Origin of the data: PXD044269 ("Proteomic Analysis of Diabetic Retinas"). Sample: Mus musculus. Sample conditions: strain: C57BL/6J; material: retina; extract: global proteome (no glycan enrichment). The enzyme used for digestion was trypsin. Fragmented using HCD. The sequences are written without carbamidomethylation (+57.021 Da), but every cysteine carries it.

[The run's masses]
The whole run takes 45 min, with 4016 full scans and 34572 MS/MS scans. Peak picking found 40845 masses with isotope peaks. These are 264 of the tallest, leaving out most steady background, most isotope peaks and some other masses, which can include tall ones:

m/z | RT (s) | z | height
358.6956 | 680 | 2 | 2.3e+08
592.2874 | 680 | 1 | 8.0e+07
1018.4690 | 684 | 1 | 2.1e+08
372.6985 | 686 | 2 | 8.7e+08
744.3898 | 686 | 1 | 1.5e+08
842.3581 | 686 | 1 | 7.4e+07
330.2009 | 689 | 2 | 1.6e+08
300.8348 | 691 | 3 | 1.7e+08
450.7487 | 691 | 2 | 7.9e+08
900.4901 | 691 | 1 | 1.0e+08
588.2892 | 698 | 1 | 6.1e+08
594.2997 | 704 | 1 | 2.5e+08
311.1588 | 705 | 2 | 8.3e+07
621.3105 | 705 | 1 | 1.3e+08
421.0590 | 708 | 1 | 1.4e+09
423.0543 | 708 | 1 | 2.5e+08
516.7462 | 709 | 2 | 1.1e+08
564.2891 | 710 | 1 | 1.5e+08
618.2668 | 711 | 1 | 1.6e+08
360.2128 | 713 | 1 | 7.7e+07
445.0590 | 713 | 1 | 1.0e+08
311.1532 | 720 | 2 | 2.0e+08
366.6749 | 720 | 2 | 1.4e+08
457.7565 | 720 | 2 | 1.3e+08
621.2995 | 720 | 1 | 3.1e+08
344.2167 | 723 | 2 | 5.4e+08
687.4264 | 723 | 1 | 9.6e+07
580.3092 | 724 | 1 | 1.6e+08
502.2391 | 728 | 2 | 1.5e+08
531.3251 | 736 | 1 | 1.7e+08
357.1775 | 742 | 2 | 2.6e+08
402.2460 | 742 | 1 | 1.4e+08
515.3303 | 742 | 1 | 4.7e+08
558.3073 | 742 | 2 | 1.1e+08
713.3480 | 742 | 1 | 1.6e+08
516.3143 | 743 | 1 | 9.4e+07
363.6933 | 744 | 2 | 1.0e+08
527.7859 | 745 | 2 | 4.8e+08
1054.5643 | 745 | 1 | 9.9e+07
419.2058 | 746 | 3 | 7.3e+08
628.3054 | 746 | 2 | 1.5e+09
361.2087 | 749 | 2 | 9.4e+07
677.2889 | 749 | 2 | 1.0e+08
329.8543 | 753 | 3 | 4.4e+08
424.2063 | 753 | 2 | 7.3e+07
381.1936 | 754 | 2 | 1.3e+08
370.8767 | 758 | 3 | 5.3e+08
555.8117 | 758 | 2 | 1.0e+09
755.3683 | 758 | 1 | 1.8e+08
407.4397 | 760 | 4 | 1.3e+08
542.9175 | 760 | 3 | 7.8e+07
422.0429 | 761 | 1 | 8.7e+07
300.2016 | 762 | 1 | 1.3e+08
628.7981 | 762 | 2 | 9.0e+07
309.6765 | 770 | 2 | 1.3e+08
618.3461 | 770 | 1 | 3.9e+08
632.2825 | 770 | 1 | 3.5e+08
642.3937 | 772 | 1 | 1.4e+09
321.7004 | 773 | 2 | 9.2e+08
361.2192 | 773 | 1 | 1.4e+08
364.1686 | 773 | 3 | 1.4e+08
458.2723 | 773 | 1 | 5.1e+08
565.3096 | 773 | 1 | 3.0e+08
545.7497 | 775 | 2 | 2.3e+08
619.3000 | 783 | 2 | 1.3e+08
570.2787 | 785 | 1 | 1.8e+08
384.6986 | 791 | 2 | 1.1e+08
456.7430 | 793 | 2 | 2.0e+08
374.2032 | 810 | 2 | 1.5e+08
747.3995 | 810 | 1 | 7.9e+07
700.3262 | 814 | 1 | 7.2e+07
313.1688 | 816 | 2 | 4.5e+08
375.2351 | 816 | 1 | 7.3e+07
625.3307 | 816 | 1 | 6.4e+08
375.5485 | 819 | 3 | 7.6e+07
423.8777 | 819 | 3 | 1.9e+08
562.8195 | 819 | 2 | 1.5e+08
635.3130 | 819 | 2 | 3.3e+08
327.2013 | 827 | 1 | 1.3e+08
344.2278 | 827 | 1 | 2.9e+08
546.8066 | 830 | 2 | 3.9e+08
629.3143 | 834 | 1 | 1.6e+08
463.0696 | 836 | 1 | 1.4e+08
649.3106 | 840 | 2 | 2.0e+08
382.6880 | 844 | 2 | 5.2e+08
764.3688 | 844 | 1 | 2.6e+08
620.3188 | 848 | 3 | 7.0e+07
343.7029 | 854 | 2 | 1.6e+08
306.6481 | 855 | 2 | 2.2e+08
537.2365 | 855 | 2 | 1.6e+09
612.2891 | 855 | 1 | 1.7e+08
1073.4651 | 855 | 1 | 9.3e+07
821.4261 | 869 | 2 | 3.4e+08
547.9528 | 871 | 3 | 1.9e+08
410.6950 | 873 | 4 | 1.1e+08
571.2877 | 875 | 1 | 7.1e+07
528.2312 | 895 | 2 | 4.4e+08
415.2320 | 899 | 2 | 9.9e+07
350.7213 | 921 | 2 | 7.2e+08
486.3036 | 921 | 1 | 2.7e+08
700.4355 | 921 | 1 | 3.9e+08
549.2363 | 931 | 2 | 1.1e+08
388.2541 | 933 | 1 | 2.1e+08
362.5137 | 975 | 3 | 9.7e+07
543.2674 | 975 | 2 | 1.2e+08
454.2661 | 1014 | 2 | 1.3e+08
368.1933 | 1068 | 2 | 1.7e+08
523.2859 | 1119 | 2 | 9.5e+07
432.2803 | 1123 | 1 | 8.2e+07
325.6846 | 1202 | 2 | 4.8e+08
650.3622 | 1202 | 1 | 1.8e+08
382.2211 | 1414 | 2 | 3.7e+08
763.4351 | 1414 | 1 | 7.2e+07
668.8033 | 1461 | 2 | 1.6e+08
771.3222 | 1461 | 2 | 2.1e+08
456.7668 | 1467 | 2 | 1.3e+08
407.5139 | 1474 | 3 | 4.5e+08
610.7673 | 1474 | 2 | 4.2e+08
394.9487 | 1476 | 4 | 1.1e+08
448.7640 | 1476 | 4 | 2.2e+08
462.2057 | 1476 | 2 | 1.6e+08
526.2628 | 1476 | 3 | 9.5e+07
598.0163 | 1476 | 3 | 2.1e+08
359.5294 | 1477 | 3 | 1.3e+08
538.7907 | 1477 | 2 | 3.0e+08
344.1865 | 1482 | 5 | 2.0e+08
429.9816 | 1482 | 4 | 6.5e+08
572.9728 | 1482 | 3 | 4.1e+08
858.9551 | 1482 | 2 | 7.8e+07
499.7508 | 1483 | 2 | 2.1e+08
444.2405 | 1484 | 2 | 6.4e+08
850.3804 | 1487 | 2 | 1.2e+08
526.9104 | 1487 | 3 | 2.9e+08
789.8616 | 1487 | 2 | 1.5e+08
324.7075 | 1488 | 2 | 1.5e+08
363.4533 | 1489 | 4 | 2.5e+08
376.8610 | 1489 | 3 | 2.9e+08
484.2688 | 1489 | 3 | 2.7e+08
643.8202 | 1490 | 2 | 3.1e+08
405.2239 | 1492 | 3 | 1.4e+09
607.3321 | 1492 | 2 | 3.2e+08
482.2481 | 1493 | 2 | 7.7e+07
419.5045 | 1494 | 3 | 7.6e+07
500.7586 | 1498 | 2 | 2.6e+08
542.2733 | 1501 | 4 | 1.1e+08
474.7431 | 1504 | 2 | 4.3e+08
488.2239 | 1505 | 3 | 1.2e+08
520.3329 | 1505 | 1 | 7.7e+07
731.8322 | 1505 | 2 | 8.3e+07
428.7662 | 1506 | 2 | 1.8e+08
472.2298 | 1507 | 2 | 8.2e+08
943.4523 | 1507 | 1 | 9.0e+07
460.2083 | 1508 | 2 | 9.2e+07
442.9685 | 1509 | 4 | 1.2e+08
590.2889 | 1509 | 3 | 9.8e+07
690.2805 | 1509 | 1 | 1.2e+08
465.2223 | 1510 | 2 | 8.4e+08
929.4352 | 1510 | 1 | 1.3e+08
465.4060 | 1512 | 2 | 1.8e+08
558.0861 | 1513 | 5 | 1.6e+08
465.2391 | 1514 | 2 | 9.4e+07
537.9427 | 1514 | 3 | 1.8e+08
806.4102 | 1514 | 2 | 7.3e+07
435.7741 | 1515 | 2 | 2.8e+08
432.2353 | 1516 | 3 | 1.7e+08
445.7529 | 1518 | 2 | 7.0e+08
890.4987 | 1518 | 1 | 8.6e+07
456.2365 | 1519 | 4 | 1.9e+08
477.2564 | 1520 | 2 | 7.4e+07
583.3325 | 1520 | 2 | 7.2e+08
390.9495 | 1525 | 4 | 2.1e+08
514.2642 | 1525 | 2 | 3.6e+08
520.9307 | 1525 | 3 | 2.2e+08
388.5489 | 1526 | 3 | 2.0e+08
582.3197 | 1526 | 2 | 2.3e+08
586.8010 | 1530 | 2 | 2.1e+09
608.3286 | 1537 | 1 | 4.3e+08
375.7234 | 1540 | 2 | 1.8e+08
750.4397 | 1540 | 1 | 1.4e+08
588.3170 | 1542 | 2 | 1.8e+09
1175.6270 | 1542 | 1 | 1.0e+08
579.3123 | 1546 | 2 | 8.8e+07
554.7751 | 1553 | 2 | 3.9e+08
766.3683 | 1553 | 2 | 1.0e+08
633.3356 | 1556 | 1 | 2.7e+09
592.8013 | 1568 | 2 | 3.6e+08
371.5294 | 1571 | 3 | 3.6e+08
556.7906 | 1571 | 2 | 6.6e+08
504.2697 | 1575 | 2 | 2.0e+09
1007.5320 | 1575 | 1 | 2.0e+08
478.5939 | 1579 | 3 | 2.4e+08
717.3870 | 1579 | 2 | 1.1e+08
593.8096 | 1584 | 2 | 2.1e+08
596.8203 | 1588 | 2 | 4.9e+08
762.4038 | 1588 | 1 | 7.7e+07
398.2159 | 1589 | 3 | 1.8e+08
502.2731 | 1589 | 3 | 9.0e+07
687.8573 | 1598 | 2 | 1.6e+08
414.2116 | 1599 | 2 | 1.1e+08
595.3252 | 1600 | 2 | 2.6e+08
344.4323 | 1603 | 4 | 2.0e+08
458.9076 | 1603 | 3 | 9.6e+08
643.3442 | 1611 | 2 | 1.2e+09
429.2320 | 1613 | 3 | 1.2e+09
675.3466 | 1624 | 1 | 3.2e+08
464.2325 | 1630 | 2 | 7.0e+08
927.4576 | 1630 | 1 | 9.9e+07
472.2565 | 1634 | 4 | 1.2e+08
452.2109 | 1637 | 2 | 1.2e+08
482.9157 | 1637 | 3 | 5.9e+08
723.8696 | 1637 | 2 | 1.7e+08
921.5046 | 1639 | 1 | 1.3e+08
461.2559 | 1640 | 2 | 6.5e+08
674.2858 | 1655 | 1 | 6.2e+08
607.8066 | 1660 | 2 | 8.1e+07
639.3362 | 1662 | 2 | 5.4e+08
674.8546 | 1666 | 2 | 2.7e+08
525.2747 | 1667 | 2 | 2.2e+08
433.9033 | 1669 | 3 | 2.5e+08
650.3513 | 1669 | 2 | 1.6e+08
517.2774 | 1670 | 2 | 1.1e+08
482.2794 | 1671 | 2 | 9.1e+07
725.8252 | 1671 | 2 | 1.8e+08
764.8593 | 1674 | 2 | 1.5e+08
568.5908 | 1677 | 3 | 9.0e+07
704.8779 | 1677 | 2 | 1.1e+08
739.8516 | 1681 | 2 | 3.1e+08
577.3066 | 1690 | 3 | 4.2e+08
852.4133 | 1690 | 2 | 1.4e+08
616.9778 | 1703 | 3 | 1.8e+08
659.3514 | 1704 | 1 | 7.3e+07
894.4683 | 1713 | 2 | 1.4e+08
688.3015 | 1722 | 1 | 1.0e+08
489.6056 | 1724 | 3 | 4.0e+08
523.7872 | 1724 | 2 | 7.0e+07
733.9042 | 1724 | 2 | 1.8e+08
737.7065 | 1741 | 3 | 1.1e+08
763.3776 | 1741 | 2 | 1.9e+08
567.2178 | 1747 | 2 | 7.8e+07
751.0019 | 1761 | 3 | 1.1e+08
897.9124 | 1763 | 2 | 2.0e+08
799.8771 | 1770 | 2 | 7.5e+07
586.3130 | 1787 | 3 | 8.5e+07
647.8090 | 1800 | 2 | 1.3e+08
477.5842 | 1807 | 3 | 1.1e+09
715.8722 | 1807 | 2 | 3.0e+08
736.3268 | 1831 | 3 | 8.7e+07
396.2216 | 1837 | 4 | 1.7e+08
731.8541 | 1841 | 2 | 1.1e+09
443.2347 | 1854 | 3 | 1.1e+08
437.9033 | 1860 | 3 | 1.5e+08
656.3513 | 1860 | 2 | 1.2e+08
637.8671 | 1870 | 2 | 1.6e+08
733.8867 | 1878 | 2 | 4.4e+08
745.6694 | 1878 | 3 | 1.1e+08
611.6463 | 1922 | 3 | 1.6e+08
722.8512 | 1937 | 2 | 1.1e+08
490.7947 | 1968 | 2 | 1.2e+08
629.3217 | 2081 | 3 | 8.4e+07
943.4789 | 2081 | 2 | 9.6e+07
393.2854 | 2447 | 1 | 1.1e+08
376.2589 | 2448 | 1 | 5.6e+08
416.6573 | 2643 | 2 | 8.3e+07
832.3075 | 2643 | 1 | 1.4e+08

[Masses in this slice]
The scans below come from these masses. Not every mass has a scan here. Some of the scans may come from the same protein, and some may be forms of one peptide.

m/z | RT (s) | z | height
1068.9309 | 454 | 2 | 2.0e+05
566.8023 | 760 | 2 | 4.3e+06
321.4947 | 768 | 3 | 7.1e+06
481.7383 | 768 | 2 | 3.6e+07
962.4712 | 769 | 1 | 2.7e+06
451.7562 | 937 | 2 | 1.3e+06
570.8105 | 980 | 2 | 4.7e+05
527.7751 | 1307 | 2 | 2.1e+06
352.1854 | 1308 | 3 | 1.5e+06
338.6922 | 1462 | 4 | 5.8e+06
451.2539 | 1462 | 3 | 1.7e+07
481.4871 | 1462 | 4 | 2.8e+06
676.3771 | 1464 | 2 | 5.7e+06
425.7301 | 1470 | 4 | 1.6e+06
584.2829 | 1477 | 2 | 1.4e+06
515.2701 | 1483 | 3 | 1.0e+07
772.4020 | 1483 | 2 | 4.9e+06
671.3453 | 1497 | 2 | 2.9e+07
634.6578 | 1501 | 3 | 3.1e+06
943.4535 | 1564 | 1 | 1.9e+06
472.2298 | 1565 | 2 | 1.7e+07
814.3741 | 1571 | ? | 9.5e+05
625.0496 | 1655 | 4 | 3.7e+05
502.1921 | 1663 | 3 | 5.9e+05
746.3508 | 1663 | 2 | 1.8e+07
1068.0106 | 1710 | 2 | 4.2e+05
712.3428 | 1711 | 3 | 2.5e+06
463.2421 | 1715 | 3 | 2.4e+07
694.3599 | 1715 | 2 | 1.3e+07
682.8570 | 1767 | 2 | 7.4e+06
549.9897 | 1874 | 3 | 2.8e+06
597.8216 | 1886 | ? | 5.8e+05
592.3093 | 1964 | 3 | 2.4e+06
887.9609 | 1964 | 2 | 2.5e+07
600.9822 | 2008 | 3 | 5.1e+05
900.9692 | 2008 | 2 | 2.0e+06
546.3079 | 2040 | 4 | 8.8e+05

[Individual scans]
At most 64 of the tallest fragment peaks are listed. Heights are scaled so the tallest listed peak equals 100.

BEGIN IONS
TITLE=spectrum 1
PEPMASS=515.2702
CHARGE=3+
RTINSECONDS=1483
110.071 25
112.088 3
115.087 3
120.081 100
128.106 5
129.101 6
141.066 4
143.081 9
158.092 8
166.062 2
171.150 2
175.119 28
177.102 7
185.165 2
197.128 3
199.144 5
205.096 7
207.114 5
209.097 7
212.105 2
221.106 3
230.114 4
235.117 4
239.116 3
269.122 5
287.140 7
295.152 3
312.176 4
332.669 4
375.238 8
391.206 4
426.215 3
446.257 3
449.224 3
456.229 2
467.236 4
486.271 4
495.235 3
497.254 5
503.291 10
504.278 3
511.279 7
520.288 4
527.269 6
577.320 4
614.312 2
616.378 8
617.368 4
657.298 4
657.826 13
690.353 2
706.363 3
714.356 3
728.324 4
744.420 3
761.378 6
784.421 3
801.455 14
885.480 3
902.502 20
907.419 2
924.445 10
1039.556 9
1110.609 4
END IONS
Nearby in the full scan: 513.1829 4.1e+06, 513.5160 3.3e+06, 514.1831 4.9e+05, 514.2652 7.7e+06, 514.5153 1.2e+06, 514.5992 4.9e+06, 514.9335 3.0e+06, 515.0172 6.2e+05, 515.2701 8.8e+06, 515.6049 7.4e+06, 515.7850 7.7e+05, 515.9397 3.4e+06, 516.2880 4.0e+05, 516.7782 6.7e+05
Ion assignments:
110.071,immonium H
112.088,immonium R-NH3
120.081,immonium F
158.092,y1-NH3
175.119,y1
177.102,a2
205.096,b2
230.114,internal TQ
375.238,y3
486.271,y4-NH3
503.291,y4
511.279,y9-H2O++
520.288,y9++
616.378,y5
690.353,y13-NH3++
784.421,y7-NH3
801.455,y7
885.480,y8-NH3
902.502,y8
1039.556,y9
1110.609,y10
Ranking:
  FGTQAHTGQLQSIR: 99%
Protein: Beta-crystallin A2 (Cryba2, Q9JJV1)

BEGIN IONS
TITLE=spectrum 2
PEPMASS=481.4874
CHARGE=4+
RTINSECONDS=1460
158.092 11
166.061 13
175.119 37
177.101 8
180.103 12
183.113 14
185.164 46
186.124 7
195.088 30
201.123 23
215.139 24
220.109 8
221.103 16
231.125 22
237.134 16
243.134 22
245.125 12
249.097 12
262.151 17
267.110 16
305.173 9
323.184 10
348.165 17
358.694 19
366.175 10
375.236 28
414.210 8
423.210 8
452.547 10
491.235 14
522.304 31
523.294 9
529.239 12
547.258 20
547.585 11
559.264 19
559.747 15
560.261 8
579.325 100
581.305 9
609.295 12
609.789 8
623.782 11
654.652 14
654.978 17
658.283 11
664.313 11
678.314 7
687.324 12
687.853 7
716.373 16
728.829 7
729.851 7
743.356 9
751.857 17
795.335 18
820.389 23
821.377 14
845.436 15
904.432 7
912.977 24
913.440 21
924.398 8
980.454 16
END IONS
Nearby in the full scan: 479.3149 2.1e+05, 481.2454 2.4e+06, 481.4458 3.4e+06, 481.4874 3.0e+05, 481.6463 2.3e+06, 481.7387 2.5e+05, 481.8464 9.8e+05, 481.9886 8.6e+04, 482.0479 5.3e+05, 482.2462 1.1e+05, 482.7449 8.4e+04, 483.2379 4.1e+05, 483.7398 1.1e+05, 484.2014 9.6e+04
Ion assignments:
158.092,b3++
175.119,y1
245.125,b5++
262.151,y2
358.694,b7++
375.236,y3
716.373,b7
Ranking:
  ASRSSRADADSTNSAAISR: 90%
Protein: TFIIi-associated transactivator factor p17 (Q60671)

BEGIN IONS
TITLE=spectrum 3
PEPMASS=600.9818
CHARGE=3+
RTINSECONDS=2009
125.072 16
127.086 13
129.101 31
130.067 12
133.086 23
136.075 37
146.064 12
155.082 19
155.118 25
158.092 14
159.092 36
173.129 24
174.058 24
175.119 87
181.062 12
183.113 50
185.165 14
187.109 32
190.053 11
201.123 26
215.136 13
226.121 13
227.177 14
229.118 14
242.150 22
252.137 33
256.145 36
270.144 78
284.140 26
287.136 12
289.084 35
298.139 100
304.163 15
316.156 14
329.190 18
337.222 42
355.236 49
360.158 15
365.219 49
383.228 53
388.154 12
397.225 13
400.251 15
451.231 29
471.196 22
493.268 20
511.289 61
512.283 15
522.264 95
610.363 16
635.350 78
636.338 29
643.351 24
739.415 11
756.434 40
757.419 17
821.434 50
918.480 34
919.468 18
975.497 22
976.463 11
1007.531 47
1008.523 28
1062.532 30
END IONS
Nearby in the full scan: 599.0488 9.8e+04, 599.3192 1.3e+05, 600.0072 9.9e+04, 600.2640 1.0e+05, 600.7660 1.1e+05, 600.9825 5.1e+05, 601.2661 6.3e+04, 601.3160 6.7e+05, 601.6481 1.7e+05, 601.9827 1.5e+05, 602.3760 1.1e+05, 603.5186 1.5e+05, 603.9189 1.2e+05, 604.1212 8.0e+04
Ion assignments:
127.086,internal GP-CO
155.082,internal GP
155.118,a2
158.092,y1-NH3
159.092,immonium W
173.129,internal SI-CO
175.119,y1
183.113,b2
201.123,internal SI
226.121,y3++
229.118,internal VE
242.150,a3
252.137,b3-H2O
256.145,internal PW-CO
270.144,b3
284.140,internal PW
287.136,y2-NH3
304.163,y2
355.236,a4
365.219,b4-H2O
383.228,b4
397.225,internal PWL
451.231,y3
493.268,b5-H2O
511.289,b5
522.264,y4
610.363,b6
635.350,y5
821.434,y6
918.480,y7
975.497,y8
1062.532,y9
Ranking:
  (+26.02)-VGSIQVESGPWLAFER: 90%
Protein: Beta-crystallin B3 (Crybb3, Q9JJU9)

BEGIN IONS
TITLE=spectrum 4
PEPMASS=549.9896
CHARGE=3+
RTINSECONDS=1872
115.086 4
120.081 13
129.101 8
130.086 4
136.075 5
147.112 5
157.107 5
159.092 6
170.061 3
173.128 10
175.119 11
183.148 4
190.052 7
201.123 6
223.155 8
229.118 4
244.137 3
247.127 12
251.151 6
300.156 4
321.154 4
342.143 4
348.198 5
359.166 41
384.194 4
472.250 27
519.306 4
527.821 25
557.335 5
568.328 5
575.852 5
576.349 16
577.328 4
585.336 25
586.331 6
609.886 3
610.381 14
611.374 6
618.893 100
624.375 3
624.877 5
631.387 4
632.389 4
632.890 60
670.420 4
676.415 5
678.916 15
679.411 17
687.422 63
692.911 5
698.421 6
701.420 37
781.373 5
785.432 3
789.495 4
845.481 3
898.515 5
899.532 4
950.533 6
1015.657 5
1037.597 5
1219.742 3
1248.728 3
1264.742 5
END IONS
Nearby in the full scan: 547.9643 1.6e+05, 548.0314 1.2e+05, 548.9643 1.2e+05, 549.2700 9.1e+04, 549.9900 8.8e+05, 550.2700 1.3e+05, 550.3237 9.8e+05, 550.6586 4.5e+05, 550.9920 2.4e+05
Ion assignments:
173.128,internal LS-CO
201.123,internal LS
223.155,internal LH-CO
229.118,y2-H2O
244.137,b2
247.127,y2
251.151,internal LH
342.143,b3-NH3
359.166,b3
384.194,y3
472.250,b4
519.306,b9-NH3++
527.821,b9++
576.349,b10++
585.336,b5
624.375,b11-NH3++
632.890,b11++
670.420,a6
692.911,b12-NH3++
698.421,b6
701.420,b12++
950.533,y8
1037.597,b9-NH3
Ranking:
  RSDILLSLRPLHID: 99%
Protein: Beta-crystallin B3 (Crybb3, Q9JJU9)

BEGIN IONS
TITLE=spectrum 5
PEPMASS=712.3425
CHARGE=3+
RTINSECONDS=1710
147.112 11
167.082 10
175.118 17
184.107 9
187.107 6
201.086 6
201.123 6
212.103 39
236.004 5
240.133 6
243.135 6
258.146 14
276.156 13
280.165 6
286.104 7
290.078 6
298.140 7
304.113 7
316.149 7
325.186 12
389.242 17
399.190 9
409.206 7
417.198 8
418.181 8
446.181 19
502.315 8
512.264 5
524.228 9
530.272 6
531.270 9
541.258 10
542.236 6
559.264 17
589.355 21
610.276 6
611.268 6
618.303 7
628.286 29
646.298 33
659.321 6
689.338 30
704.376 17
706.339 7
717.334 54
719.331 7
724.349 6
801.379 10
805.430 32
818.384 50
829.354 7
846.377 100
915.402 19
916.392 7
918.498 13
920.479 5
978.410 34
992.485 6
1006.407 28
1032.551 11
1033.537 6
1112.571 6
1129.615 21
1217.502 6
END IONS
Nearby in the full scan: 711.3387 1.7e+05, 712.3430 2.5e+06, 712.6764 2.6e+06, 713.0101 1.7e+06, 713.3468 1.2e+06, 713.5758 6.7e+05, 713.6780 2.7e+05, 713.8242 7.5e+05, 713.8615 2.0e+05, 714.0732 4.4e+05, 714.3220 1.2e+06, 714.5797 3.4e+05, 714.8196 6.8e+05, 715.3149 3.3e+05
Ion assignments:
147.112,y1
184.107,internal PN-CO
201.086,internal AE
201.123,internal LS
212.103,internal PN
243.135,internal EL
258.146,y2-H2O
276.156,y2
286.104,internal TDS-H2O
290.078,internal CE
298.140,internal DSL-H2O
304.113,internal TDS
316.149,internal DSL
325.186,internal PNL
389.242,y3
417.198,internal LTDS
418.181,a3
446.181,b3
531.270,a4
541.258,b4-H2O
542.236,b4-NH3
559.264,b4
589.355,y5
618.303,a5
628.286,b5-H2O
646.298,b5
689.338,a6
704.376,y6
706.339,precursor-H2O+++
717.334,b6
805.430,y7
818.384,a7
829.354,b7-NH3
846.377,b7
978.410,a8
1006.407,b8
1032.551,y9
1112.571,y10-NH3
1129.615,y10
1217.502,b10
Ranking:
  RCELSAECPNLTDSLLEK: 99%
Protein: Beta-crystallin B3 (Crybb3, Q9JJU9)

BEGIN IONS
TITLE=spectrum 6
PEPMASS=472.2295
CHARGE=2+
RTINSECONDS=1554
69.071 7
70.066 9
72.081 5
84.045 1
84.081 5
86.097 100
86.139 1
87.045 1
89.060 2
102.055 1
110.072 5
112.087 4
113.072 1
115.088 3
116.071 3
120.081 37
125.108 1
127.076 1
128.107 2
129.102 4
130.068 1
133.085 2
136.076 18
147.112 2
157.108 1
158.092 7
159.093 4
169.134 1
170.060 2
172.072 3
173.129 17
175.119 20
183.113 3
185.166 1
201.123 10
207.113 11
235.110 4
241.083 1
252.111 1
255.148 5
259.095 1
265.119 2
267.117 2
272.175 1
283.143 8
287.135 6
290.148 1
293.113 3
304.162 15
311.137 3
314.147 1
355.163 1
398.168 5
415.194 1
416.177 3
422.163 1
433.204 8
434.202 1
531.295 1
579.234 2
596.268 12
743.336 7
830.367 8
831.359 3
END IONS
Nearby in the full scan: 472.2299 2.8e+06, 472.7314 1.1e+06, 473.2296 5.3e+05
Ion assignments:
84.045,immonium E-H2O
86.097,immonium L/I
102.055,immonium E
112.087,immonium R-NH3
120.081,immonium F
136.076,immonium Y
157.108,y1-H2O
158.092,y1-NH3
173.129,a2
175.119,y1
183.113,b2-H2O
201.123,b2
207.113,internal SF-CO
235.110,internal SF
265.119,internal YE-CO
283.143,internal FY-CO
287.135,y2-NH3
293.113,internal YE
304.162,y2
311.137,internal FY
398.168,internal SFY
415.194,y3-H2O
416.177,y3-NH3
433.204,y3
596.268,y4
743.336,y5
830.367,y6
Ranking:
  ISFYEER: 99%
Protein: Chromobox protein homolog 1 (Cbx1, P83917)

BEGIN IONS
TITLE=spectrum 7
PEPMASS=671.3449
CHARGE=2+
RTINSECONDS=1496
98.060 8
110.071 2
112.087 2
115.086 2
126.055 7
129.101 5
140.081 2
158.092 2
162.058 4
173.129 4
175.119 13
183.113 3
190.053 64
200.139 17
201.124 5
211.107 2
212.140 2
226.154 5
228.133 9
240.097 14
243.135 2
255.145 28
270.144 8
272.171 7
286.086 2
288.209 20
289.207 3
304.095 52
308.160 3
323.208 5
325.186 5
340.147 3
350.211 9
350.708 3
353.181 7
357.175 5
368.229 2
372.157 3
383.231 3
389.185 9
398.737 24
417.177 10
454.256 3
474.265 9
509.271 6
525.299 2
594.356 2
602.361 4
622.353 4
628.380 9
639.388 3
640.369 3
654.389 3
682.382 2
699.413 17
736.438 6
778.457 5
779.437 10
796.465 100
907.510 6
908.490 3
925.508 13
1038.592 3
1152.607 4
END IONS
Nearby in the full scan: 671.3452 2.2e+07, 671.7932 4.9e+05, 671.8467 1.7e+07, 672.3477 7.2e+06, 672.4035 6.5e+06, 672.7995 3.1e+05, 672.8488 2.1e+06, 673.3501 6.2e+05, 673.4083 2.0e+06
Ion assignments:
112.087,immonium R-NH3
158.092,y1-NH3
162.058,a1
175.119,y1
190.053,b1
200.139,internal NL-CO
226.154,internal PK
228.133,internal NL
240.097,b2-CH4SO
243.135,internal LE
286.086,b2-H2O
304.095,b2
323.208,internal PPK
350.211,y6++
353.181,b3-CH4SO
357.175,internal NLE
389.185,a3
398.737,y7++
417.177,b3
454.256,y8-H2O++
474.265,y4
509.271,internal PPKGE
525.299,internal PKGEI
602.361,y5
622.353,internal PPKGEI
682.382,y6-NH3
699.413,y6
778.457,y7-H2O
779.437,y7-NH3
796.465,y7
908.490,y8-NH3
925.508,y8
1038.592,y9
Ranking:
  (+42.01)-M(+15.99)NLEPPKGEIR: 99%
Protein: Retinal rod rhodopsin-sensitive cGMP 3',5'-cyclic phosphodiesterase subunit gamma (Pde6g, P09174)

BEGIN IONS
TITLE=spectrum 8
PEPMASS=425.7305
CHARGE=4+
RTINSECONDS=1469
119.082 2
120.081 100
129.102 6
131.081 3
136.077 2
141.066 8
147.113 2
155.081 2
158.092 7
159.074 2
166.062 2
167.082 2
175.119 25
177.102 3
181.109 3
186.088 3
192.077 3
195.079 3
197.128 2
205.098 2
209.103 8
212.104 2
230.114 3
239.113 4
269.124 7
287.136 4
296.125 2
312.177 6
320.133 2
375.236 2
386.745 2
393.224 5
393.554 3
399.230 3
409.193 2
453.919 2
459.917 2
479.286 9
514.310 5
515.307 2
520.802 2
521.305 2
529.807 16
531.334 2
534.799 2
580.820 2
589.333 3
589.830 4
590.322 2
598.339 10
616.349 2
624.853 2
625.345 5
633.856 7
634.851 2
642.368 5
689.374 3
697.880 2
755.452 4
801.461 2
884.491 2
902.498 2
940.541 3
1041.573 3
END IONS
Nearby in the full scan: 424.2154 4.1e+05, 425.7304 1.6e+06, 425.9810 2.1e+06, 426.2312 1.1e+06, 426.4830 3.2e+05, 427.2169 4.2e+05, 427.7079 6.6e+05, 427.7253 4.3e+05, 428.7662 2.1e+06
Against scan 1, this peptide measures about 156.10 Da heavier. Recurring here: scan 1's b2 and y1. Shifted by that mass, divided by the ion's charge: scan 1's y3 to 531.334 (y4 here), y9++ to 598.339 (y10++ here).
Ion assignments:
120.081,immonium F
158.092,y1-NH3
175.119,y1
177.102,a2
181.109,internal AH-CO
186.088,internal GQ
205.098,b2
209.103,internal AH
212.104,internal TQ-H2O
230.114,internal TQ
239.113,internal HT
269.124,internal GTQ-H2O
287.136,internal GTQ
386.745,y6++
399.230,y10+++
479.286,y8++
514.310,y4-NH3
520.802,y9-H2O++
521.305,y9-H2O++ isotope
529.807,y9++
531.334,y4
589.333,y10-H2O++
589.830,y10-NH3++
598.339,y10++
624.853,y11-H2O++
625.345,y11-NH3++
633.856,y11++
642.368,y5-NH3
689.374,y12-NH3++
697.880,y12++
755.452,y6-NH3
940.541,y8-NH3
1041.573,y9-NH3
Ranking:
  FGTQAHTGQLQSIRR: 99%
Protein: Beta-crystallin A2 (Cryba2, Q9JJV1)

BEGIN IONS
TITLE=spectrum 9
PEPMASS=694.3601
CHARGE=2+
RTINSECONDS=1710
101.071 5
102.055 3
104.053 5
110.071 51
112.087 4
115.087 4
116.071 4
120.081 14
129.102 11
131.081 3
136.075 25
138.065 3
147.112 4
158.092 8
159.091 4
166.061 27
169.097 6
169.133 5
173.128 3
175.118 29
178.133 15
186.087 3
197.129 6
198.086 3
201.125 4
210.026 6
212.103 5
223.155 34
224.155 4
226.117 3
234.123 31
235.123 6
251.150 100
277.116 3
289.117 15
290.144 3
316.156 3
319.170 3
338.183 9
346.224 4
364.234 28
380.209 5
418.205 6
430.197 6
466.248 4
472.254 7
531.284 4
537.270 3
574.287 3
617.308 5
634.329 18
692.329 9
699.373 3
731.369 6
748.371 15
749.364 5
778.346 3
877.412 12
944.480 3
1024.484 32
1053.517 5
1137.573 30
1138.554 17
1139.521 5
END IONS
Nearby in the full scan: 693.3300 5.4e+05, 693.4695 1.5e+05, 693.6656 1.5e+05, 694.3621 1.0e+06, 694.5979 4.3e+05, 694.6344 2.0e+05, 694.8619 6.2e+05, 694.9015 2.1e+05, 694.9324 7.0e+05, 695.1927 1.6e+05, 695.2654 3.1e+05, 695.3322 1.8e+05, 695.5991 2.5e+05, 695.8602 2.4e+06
Ion assignments:
102.055,immonium E
110.071,immonium H
112.087,immonium R-NH3
120.081,immonium F
158.092,y1-NH3
169.097,internal PA
175.118,y1
212.103,internal NP
223.155,a2
251.150,b2
277.116,internal FE
319.170,y3
346.224,b3-H2O
364.234,b3
537.270,y5
617.308,y6-NH3
634.329,y6
748.371,y7
877.412,y8
1024.484,y9
1137.573,y10
1138.554,b10-H2O
Ranking:
  LHLFENPAFSGR: 99%
Protein: Beta-crystallin B3 (Crybb3, Q9JJU9)

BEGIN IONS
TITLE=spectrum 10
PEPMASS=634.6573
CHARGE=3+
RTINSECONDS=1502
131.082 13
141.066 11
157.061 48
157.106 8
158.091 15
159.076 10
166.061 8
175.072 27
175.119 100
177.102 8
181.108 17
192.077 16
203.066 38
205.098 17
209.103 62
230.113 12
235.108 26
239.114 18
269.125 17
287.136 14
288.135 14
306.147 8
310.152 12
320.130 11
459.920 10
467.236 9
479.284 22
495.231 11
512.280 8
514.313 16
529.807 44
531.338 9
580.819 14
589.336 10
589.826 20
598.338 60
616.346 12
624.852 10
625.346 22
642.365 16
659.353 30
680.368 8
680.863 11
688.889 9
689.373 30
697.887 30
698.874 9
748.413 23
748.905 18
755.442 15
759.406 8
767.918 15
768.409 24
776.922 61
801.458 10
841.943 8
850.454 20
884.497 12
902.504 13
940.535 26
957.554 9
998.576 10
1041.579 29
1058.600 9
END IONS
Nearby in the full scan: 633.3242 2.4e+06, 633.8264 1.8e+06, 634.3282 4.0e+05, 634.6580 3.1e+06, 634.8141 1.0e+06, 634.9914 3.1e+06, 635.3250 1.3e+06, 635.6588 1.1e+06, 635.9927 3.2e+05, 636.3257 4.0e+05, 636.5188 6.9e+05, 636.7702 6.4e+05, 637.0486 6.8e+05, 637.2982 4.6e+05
Relative to scan 8, this peptide measures about 202.06 Da heavier. Recurring here: scan 8's y1, y4, y8++, y9++, y10++ and y12++.
Ion assignments:
131.082,internal GT-CO
141.066,internal GT-H2O
158.091,y1-NH3
159.076,internal GT
175.072,a2
175.119,y1
177.102,internal FG-CO
181.108,internal AH-CO
203.066,b2
205.098,internal FG
209.103,internal AH
230.113,internal TQ
239.114,internal HT
269.125,internal GTQ-H2O
287.136,internal GTQ
288.135,internal FGT-H2O
306.147,internal FGT
310.152,internal AHT
479.284,y8++
514.313,y4-NH3
529.807,y9++
531.338,y4
589.336,y10-H2O++
589.826,y10-NH3++
598.338,y10++
624.852,y11-H2O++
625.346,y11-NH3++
642.365,y5-NH3
689.373,y12-NH3++
697.887,y12++
748.413,y13++
767.918,y14-H2O++
768.409,y14-NH3++
776.922,y14++
841.943,y15-NH3++
850.454,y15++
940.535,y8-NH3
957.554,y8
1041.579,y9-NH3
1058.600,y9
Ranking:
  SDFGTQAHTGQLQSIRR: 99%
Protein: Beta-crystallin A2 (Cryba2, Q9JJV1)

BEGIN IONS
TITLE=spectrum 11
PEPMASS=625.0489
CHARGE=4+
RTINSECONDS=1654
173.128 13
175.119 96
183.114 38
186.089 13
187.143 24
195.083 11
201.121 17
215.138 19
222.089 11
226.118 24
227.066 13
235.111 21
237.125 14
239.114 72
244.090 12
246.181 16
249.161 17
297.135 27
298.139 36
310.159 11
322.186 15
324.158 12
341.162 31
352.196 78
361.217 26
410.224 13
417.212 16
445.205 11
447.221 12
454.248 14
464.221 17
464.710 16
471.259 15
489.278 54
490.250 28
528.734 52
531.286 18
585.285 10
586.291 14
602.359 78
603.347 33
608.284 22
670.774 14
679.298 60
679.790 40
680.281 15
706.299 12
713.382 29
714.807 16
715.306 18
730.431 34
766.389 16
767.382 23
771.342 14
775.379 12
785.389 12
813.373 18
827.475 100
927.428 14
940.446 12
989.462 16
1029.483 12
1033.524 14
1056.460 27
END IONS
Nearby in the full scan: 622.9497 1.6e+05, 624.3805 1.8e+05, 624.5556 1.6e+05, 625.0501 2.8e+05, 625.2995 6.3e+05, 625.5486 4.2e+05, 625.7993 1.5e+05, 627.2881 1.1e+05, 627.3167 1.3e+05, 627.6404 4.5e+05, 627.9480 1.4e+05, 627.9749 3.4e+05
Ion assignments:
175.119,y1
186.089,internal AN
226.118,internal QP
361.217,y3
464.221,b7++
471.259,y4-H2O
489.278,y4
490.250,b4
528.734,b8++
602.359,y5
670.774,b10-NH3++
679.298,b10++
706.299,b11-NH3++
713.382,y6-NH3
714.807,b11++
715.306,b11++ isotope
730.431,y6
785.389,a6
813.373,b6
827.475,y7
927.428,b7
1056.460,b8
Ranking:
  GEFRHWNEWDANQPQLQSVR: 99%
Protein: Beta-crystallin B3 (Crybb3, Q9JJU9)

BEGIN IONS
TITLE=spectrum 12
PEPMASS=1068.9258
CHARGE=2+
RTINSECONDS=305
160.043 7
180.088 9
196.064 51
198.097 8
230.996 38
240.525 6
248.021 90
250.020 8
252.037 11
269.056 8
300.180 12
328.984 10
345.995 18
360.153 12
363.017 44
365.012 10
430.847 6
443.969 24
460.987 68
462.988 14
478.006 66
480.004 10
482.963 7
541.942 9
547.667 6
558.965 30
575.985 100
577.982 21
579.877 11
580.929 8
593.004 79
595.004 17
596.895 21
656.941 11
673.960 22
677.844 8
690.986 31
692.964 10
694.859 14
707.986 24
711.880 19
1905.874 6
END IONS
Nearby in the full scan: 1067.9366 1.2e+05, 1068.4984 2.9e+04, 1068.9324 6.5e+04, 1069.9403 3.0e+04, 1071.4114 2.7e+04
Ion assignments: none
Ranking: no confident match

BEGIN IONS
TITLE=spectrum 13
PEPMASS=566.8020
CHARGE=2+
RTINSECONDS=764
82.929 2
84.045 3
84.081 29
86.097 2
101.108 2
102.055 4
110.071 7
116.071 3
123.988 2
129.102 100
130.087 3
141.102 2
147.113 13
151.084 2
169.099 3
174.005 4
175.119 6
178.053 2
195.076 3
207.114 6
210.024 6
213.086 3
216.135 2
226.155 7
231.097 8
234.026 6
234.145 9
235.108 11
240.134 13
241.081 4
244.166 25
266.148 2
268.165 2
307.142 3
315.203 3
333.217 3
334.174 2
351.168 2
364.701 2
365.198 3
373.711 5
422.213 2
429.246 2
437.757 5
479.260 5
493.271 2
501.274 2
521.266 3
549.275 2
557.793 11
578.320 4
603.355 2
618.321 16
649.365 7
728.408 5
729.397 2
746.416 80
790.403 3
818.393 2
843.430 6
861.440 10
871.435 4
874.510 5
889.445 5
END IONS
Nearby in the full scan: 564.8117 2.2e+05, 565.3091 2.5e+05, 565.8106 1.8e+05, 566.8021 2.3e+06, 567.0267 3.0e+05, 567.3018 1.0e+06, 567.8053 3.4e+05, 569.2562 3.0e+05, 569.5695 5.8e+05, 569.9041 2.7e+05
Ion assignments: none
Ranking: none found

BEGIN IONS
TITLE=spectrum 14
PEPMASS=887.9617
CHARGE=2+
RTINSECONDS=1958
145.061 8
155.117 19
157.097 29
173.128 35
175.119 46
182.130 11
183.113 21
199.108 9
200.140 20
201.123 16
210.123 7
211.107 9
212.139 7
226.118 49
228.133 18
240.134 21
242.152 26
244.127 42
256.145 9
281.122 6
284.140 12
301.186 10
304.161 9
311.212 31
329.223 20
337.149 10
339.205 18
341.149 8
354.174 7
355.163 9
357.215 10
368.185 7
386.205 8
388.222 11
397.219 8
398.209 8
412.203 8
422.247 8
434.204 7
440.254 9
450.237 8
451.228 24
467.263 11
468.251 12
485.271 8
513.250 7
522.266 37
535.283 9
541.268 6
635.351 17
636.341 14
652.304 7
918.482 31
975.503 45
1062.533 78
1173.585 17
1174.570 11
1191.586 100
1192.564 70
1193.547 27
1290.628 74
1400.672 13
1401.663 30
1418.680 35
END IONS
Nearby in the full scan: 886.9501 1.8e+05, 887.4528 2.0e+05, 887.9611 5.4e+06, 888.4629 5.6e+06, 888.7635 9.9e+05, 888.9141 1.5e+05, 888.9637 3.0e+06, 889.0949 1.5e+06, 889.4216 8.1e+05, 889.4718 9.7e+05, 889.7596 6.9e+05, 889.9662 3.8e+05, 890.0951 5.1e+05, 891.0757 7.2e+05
Relative to scan 3, the neutral mass is about 26.01 Da lighter. Shared peaks include that scan's y1, y2, y3, y4, y5, y7, y8 and y9. Moved by the same mass: scan 3's b2 to 157.097, b3 to 244.127, b4 to 357.215, b5 to 485.271.
Ion assignments:
145.061,internal GS
157.097,b2
173.128,internal SI-CO
175.119,y1
183.113,internal SI-H2O
200.140,internal QV-CO
201.123,internal SI
226.118,b3-H2O
228.133,internal QV
242.152,internal IQ
244.127,b3
256.145,internal PW-CO
284.140,internal PW
304.161,y2
339.205,b4-H2O
357.215,b4
386.205,internal GSIQ
434.204,y3-NH3
451.228,y3
467.263,b5-H2O
485.271,b5
522.266,y4
635.351,y5
918.482,y7
975.503,y8
1062.533,y9
1191.586,y10
1401.663,y12-NH3
Ranking:
  VGSIQVESGPWLAFER: 99%
Protein: Beta-crystallin B3 (Crybb3, Q9JJU9)

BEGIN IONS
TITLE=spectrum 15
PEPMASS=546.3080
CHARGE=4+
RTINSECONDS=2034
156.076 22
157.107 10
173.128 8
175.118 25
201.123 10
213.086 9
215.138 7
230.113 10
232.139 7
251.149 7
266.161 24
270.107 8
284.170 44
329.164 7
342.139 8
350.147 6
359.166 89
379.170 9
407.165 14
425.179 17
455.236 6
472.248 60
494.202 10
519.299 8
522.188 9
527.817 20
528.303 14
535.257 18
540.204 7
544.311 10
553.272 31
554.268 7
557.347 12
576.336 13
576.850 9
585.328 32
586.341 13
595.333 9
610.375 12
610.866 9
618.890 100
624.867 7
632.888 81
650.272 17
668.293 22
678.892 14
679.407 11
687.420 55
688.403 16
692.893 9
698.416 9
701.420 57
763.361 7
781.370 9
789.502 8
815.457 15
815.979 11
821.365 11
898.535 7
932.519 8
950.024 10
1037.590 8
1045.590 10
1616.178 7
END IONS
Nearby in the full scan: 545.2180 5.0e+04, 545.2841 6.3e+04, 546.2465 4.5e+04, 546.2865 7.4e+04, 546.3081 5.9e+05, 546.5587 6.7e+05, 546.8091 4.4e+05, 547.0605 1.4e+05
Relative to scan 4, this peptide measures about 534.26 Da heavier. Recurring here: scan 4's b3, b4, b5, b6, b9++, b11++ and b12++. Moved by the same mass: scan 4's y2 to 781.370 (y7 here).
Ion assignments:
173.128,internal LS-CO
201.123,internal LS
213.086,internal PD
251.149,internal LH
266.161,y2-H2O
270.107,internal DGP
284.170,y2
342.139,b3-NH3
350.147,internal PDH
359.166,b3
407.165,internal GPDH
472.248,b4
519.299,b9-NH3++
527.817,b9++
535.257,y5-H2O
553.272,y5
585.328,b5
595.333,b16+++
632.888,b11++
668.293,y6
692.893,b12-NH3++
698.416,b6
701.420,b12++
763.361,y7-H2O
781.370,y7
898.535,b8
950.024,b17++
1037.590,b9-NH3
Ranking:
  RSDILLSLRPLHIDGPDHK: 99%
Protein: Beta-crystallin B3 (Crybb3, Q9JJU9)

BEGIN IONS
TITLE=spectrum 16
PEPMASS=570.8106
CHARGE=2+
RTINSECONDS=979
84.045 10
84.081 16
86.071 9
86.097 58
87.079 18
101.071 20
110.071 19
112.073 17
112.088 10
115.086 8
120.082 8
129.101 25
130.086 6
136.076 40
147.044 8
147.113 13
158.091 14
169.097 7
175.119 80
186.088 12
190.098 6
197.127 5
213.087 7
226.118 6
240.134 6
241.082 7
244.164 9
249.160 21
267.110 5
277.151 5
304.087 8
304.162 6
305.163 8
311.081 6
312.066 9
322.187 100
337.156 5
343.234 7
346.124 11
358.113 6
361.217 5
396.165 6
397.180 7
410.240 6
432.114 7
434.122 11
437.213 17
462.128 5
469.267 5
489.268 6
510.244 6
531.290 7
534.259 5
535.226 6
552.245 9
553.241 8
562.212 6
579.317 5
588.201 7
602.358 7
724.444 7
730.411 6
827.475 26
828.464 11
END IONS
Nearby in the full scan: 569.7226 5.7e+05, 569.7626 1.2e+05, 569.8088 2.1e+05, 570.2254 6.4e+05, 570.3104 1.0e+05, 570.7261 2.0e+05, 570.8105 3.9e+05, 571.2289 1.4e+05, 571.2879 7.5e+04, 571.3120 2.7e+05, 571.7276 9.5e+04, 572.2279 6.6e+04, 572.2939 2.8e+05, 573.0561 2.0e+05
Relative to scan 11, this peptide measures about 1356.56 Da lighter. Shared peaks include scan 11's y1, y3, y4, y5 and y7.
Ion assignments:
84.045,immonium Q-NH3
86.097,immonium L/I
101.071,immonium Q
158.091,a2
175.119,y1
186.088,b2
361.217,y3
469.267,y8-H2O++
489.268,y4
602.358,y5
730.411,y6
827.475,y7
Ranking:
  ANQPQLQSVR: 99%
Protein: Beta-crystallin B3 (Crybb3, Q9JJU9)

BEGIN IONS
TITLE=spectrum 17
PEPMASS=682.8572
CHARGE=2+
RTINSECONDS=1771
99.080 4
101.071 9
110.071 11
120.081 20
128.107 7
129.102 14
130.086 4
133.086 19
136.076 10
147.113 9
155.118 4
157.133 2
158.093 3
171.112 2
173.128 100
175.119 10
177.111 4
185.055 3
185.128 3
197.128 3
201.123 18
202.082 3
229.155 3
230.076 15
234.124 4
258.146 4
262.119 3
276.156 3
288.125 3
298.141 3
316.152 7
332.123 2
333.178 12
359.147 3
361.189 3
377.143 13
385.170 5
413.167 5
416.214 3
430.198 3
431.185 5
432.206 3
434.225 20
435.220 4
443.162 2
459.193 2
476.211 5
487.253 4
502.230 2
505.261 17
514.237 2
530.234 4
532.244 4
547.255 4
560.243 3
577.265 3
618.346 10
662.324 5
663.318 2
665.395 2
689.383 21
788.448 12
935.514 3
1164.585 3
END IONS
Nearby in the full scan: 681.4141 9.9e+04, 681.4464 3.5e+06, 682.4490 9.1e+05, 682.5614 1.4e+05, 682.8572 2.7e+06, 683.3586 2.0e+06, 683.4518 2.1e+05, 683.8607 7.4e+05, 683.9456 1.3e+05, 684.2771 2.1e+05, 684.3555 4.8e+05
Ion assignments:
120.081,immonium F
129.102,y1-H2O
130.086,y1-NH3
147.113,y1
157.133,internal AL-CO
171.112,internal VA
173.128,a2
185.128,internal AL
201.123,b2
202.082,internal DN-CO
230.076,internal DN
234.124,internal NF-CO
258.146,y2-H2O
262.119,internal NF
276.156,y2
298.141,b3-H2O
316.152,b3
333.178,y3
361.189,internal NFV
377.143,internal DNF
413.167,b4-NH3
416.214,y4-H2O
430.198,b4
434.225,y4
476.211,internal VDNF
487.253,y5-H2O
505.261,y5
560.243,b5-NH3
577.265,b5
618.346,y6
689.383,y7
788.448,y8
935.514,y9
1164.585,y11
Ranking:
  TVDNFVALATGEK: 99%
Protein: Peptidyl-prolyl cis-trans isomerase B (Ppib, P24369)

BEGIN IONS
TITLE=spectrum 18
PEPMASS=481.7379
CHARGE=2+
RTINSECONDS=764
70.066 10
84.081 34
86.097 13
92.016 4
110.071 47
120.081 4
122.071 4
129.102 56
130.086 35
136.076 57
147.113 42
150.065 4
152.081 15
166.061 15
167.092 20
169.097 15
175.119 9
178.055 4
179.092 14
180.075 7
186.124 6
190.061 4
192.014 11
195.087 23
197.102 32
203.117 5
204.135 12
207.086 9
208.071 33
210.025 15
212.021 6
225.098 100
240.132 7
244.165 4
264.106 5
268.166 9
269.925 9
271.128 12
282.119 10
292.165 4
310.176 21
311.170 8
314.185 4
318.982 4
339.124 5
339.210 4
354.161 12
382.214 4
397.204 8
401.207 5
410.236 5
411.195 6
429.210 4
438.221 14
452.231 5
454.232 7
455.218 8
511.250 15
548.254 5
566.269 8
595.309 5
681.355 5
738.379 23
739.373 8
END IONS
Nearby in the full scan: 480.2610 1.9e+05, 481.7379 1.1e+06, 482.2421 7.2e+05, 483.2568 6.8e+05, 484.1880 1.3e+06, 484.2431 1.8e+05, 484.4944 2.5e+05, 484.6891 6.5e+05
Ion assignments:
84.081,immonium K-NH3
86.097,immonium L/I
110.071,immonium H
129.102,y1-H2O
130.086,y1-NH3
136.076,immonium Y
147.113,y1
167.092,internal HG-CO
195.087,internal HG
197.102,a2
207.086,b2-H2O
225.098,b2
264.106,b3-H2O
282.119,b3
292.165,y2-H2O
310.176,y2
397.204,y3
438.221,y9++
454.232,y4
511.250,y5
548.254,b7-H2O
566.269,b7
681.355,y7
738.379,y8
Ranking:
  SHGGLGGSYK: 99%
Protein: Beta-crystallin B3 (Crybb3, Q9JJU9)

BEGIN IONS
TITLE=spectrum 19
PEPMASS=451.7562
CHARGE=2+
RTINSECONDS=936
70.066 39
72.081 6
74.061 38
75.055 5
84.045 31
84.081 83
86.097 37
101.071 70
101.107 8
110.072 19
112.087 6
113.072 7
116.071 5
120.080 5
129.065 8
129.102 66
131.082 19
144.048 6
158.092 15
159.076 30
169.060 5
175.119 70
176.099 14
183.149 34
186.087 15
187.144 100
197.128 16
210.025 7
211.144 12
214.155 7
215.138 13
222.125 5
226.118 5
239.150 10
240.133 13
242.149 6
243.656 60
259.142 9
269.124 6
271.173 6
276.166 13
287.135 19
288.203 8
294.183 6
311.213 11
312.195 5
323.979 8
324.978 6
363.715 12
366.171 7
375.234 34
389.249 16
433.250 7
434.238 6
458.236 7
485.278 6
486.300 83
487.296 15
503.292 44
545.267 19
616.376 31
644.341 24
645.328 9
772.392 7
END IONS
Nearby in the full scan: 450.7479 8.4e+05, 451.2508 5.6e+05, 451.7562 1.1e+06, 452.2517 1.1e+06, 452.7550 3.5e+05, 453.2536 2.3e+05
Compared with scan 1, the neutral mass is about 641.29 Da lighter. Recurring here: that scan's y1, y3, y4 and y5.
Ion assignments:
74.061,a1
84.045,immonium Q-NH3
86.097,immonium L/I
101.071,immonium Q
112.087,immonium R-NH3
131.082,a2
158.092,y1-NH3
159.076,b2
175.119,y1
259.142,a3
269.124,b3-H2O
271.173,y2-NH3
287.135,b3
288.203,y2
363.715,y6-H2O++
375.234,y3
485.278,y4-H2O
503.292,y4
616.376,y5
Ranking:
  TGQLQSIR: 99%
Protein: Beta-crystallin A2 (Cryba2, Q9JJV1)

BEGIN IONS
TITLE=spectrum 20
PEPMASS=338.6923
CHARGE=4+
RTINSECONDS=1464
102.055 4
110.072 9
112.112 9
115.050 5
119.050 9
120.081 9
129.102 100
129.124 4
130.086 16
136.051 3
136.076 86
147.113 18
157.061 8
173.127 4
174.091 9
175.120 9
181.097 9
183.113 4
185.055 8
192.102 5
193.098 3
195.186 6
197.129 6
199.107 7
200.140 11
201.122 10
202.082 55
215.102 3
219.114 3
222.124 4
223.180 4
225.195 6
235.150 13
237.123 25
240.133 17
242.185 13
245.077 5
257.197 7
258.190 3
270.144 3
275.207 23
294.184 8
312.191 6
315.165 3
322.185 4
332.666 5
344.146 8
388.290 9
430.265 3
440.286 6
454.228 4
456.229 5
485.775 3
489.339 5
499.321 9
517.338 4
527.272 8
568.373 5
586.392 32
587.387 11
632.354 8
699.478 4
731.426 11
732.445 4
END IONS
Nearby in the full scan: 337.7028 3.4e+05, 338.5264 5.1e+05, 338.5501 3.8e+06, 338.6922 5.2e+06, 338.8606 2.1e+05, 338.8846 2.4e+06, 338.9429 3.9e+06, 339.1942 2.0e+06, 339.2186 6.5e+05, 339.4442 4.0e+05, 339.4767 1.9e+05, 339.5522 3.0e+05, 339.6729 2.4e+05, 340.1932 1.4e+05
Ion assignments:
102.055,immonium E
129.102,y1-H2O
130.086,y1-NH3
136.076,immonium Y
147.113,y1
237.123,a2
257.197,y2-H2O
275.207,y2
344.146,internal VDE
388.290,y3
430.265,y7++
485.775,y8-H2O++
499.321,y4-H2O
517.338,y4
632.354,y5
731.426,y6
Ranking:
  TYVEKVDELKK: 99%
Protein: Acyl-CoA-binding protein (Dbi, P31786)
Probably mixed in: ISNIPTIKK (3+, m/z 338.55): b2 201.122, b3 315.165, y4 489.339, y5 586.392, y6 699.478

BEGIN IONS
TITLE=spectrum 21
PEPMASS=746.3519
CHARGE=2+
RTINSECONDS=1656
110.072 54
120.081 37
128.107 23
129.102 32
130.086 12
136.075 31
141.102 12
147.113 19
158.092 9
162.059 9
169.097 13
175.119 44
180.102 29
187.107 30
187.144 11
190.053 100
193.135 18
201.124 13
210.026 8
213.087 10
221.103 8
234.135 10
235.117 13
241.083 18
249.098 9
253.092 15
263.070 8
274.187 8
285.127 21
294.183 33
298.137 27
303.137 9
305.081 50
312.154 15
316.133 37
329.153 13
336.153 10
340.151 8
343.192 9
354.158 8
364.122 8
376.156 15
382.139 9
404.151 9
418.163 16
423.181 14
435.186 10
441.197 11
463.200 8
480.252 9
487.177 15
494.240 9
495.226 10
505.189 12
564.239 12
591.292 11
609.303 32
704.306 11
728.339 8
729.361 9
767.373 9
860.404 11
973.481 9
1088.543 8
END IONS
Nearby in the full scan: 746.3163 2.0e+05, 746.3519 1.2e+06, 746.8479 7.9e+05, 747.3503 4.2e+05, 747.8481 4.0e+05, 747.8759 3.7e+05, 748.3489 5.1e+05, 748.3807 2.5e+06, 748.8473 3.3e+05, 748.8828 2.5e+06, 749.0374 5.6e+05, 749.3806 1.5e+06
Ion assignments: none
Ranking: no reliable match

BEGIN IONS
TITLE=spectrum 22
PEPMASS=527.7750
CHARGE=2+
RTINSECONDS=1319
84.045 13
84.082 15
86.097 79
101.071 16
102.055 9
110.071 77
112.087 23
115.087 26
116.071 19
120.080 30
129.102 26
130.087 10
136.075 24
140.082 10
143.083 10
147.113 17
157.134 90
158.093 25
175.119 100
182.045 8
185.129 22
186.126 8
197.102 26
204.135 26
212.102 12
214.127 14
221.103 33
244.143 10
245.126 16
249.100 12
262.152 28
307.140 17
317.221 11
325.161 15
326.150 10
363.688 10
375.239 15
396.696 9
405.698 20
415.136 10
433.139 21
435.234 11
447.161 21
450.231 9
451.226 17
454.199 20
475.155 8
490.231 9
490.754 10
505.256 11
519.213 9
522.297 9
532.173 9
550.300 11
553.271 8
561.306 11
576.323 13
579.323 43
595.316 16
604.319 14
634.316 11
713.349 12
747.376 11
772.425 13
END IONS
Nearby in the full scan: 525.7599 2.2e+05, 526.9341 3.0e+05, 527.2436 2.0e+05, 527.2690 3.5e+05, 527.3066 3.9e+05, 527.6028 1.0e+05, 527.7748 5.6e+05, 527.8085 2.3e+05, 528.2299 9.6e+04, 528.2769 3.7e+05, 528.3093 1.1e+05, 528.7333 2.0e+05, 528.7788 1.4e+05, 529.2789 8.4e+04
Ion assignments:
84.045,immonium E-H2O
101.071,immonium Q
102.055,immonium E
112.087,immonium R-NH3
120.080,immonium F
136.075,immonium Y
158.093,y1-NH3
175.119,y1
197.102,b2-NH3
214.127,b2
325.161,b3-NH3
451.226,y3
490.754,y7-NH3++
505.256,b4
550.300,y4
576.323,a5
604.319,b5
713.349,y5
Ranking:
  GRQYVFER: 99%
Protein: Beta-crystallin B3 (Crybb3, Q9JJU9)

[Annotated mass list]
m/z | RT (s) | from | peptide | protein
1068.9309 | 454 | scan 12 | unassigned | -
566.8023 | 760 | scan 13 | unassigned | -
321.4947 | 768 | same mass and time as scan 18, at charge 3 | SHGGLGGSYK | Crybb3
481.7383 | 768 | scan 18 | SHGGLGGSYK | Crybb3
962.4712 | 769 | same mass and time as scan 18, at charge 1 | SHGGLGGSYK | Crybb3
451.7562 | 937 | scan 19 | TGQLQSIR | Cryba2
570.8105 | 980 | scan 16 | ANQPQLQSVR | Crybb3
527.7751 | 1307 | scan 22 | GRQYVFER | Crybb3
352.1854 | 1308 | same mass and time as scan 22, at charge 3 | GRQYVFER | Crybb3
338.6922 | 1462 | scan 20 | TYVEKVDELKK | Dbi
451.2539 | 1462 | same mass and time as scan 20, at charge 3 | TYVEKVDELKK | Dbi
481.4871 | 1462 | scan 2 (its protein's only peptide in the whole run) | ASRSSRADADSTNSAAISR | TFIIi-associated transactivator factor p17 (Q60671) (rests on one peptide)
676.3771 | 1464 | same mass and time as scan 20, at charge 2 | TYVEKVDELKK | Dbi
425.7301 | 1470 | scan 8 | FGTQAHTGQLQSIRR | Cryba2
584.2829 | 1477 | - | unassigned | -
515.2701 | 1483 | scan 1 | FGTQAHTGQLQSIR | Cryba2
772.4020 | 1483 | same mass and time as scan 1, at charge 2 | FGTQAHTGQLQSIR | Cryba2
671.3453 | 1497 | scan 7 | (+42.01)-M(+15.99)NLEPPKGEIR | Pde6g
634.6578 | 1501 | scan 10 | SDFGTQAHTGQLQSIRR | Cryba2
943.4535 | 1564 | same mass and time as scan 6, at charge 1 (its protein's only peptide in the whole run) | ISFYEER | Cbx1 (rests on one peptide)
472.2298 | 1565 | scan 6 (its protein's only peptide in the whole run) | ISFYEER | Cbx1 (rests on one peptide)
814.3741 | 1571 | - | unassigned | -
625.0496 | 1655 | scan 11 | GEFRHWNEWDANQPQLQSVR | Crybb3
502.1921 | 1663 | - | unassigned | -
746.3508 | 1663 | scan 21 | unassigned | -
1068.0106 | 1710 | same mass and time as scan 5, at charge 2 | RCELSAECPNLTDSLLEK | Crybb3
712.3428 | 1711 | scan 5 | RCELSAECPNLTDSLLEK | Crybb3
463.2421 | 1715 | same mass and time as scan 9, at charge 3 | LHLFENPAFSGR | Crybb3
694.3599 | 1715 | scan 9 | LHLFENPAFSGR | Crybb3
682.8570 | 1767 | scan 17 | TVDNFVALATGEK | Ppib
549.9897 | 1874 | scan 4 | RSDILLSLRPLHID | Crybb3
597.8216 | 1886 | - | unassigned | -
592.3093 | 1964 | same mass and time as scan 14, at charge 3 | VGSIQVESGPWLAFER | Crybb3
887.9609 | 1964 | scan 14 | VGSIQVESGPWLAFER | Crybb3
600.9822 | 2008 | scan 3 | (+26.02)-VGSIQVESGPWLAFER | Crybb3
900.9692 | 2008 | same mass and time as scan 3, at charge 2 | (+26.02)-VGSIQVESGPWLAFER | Crybb3
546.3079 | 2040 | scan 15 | RSDILLSLRPLHIDGPDHK | Crybb3

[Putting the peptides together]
- Scans 1, 8, 10 and 19: 4 peptides of Beta-crystallin A2 (Cryba2, Q9JJV1). These scans cover residues 178-194 of its 197 residues.
- Scans 3, 4, 5, 9, 11, 14, 15, 16, 18 and 22: 9 peptides of Beta-crystallin B3 (Crybb3, Q9JJU9). These scans cover residues 16-25, 38-71, 97-127 and 168-195 of its 211 residues.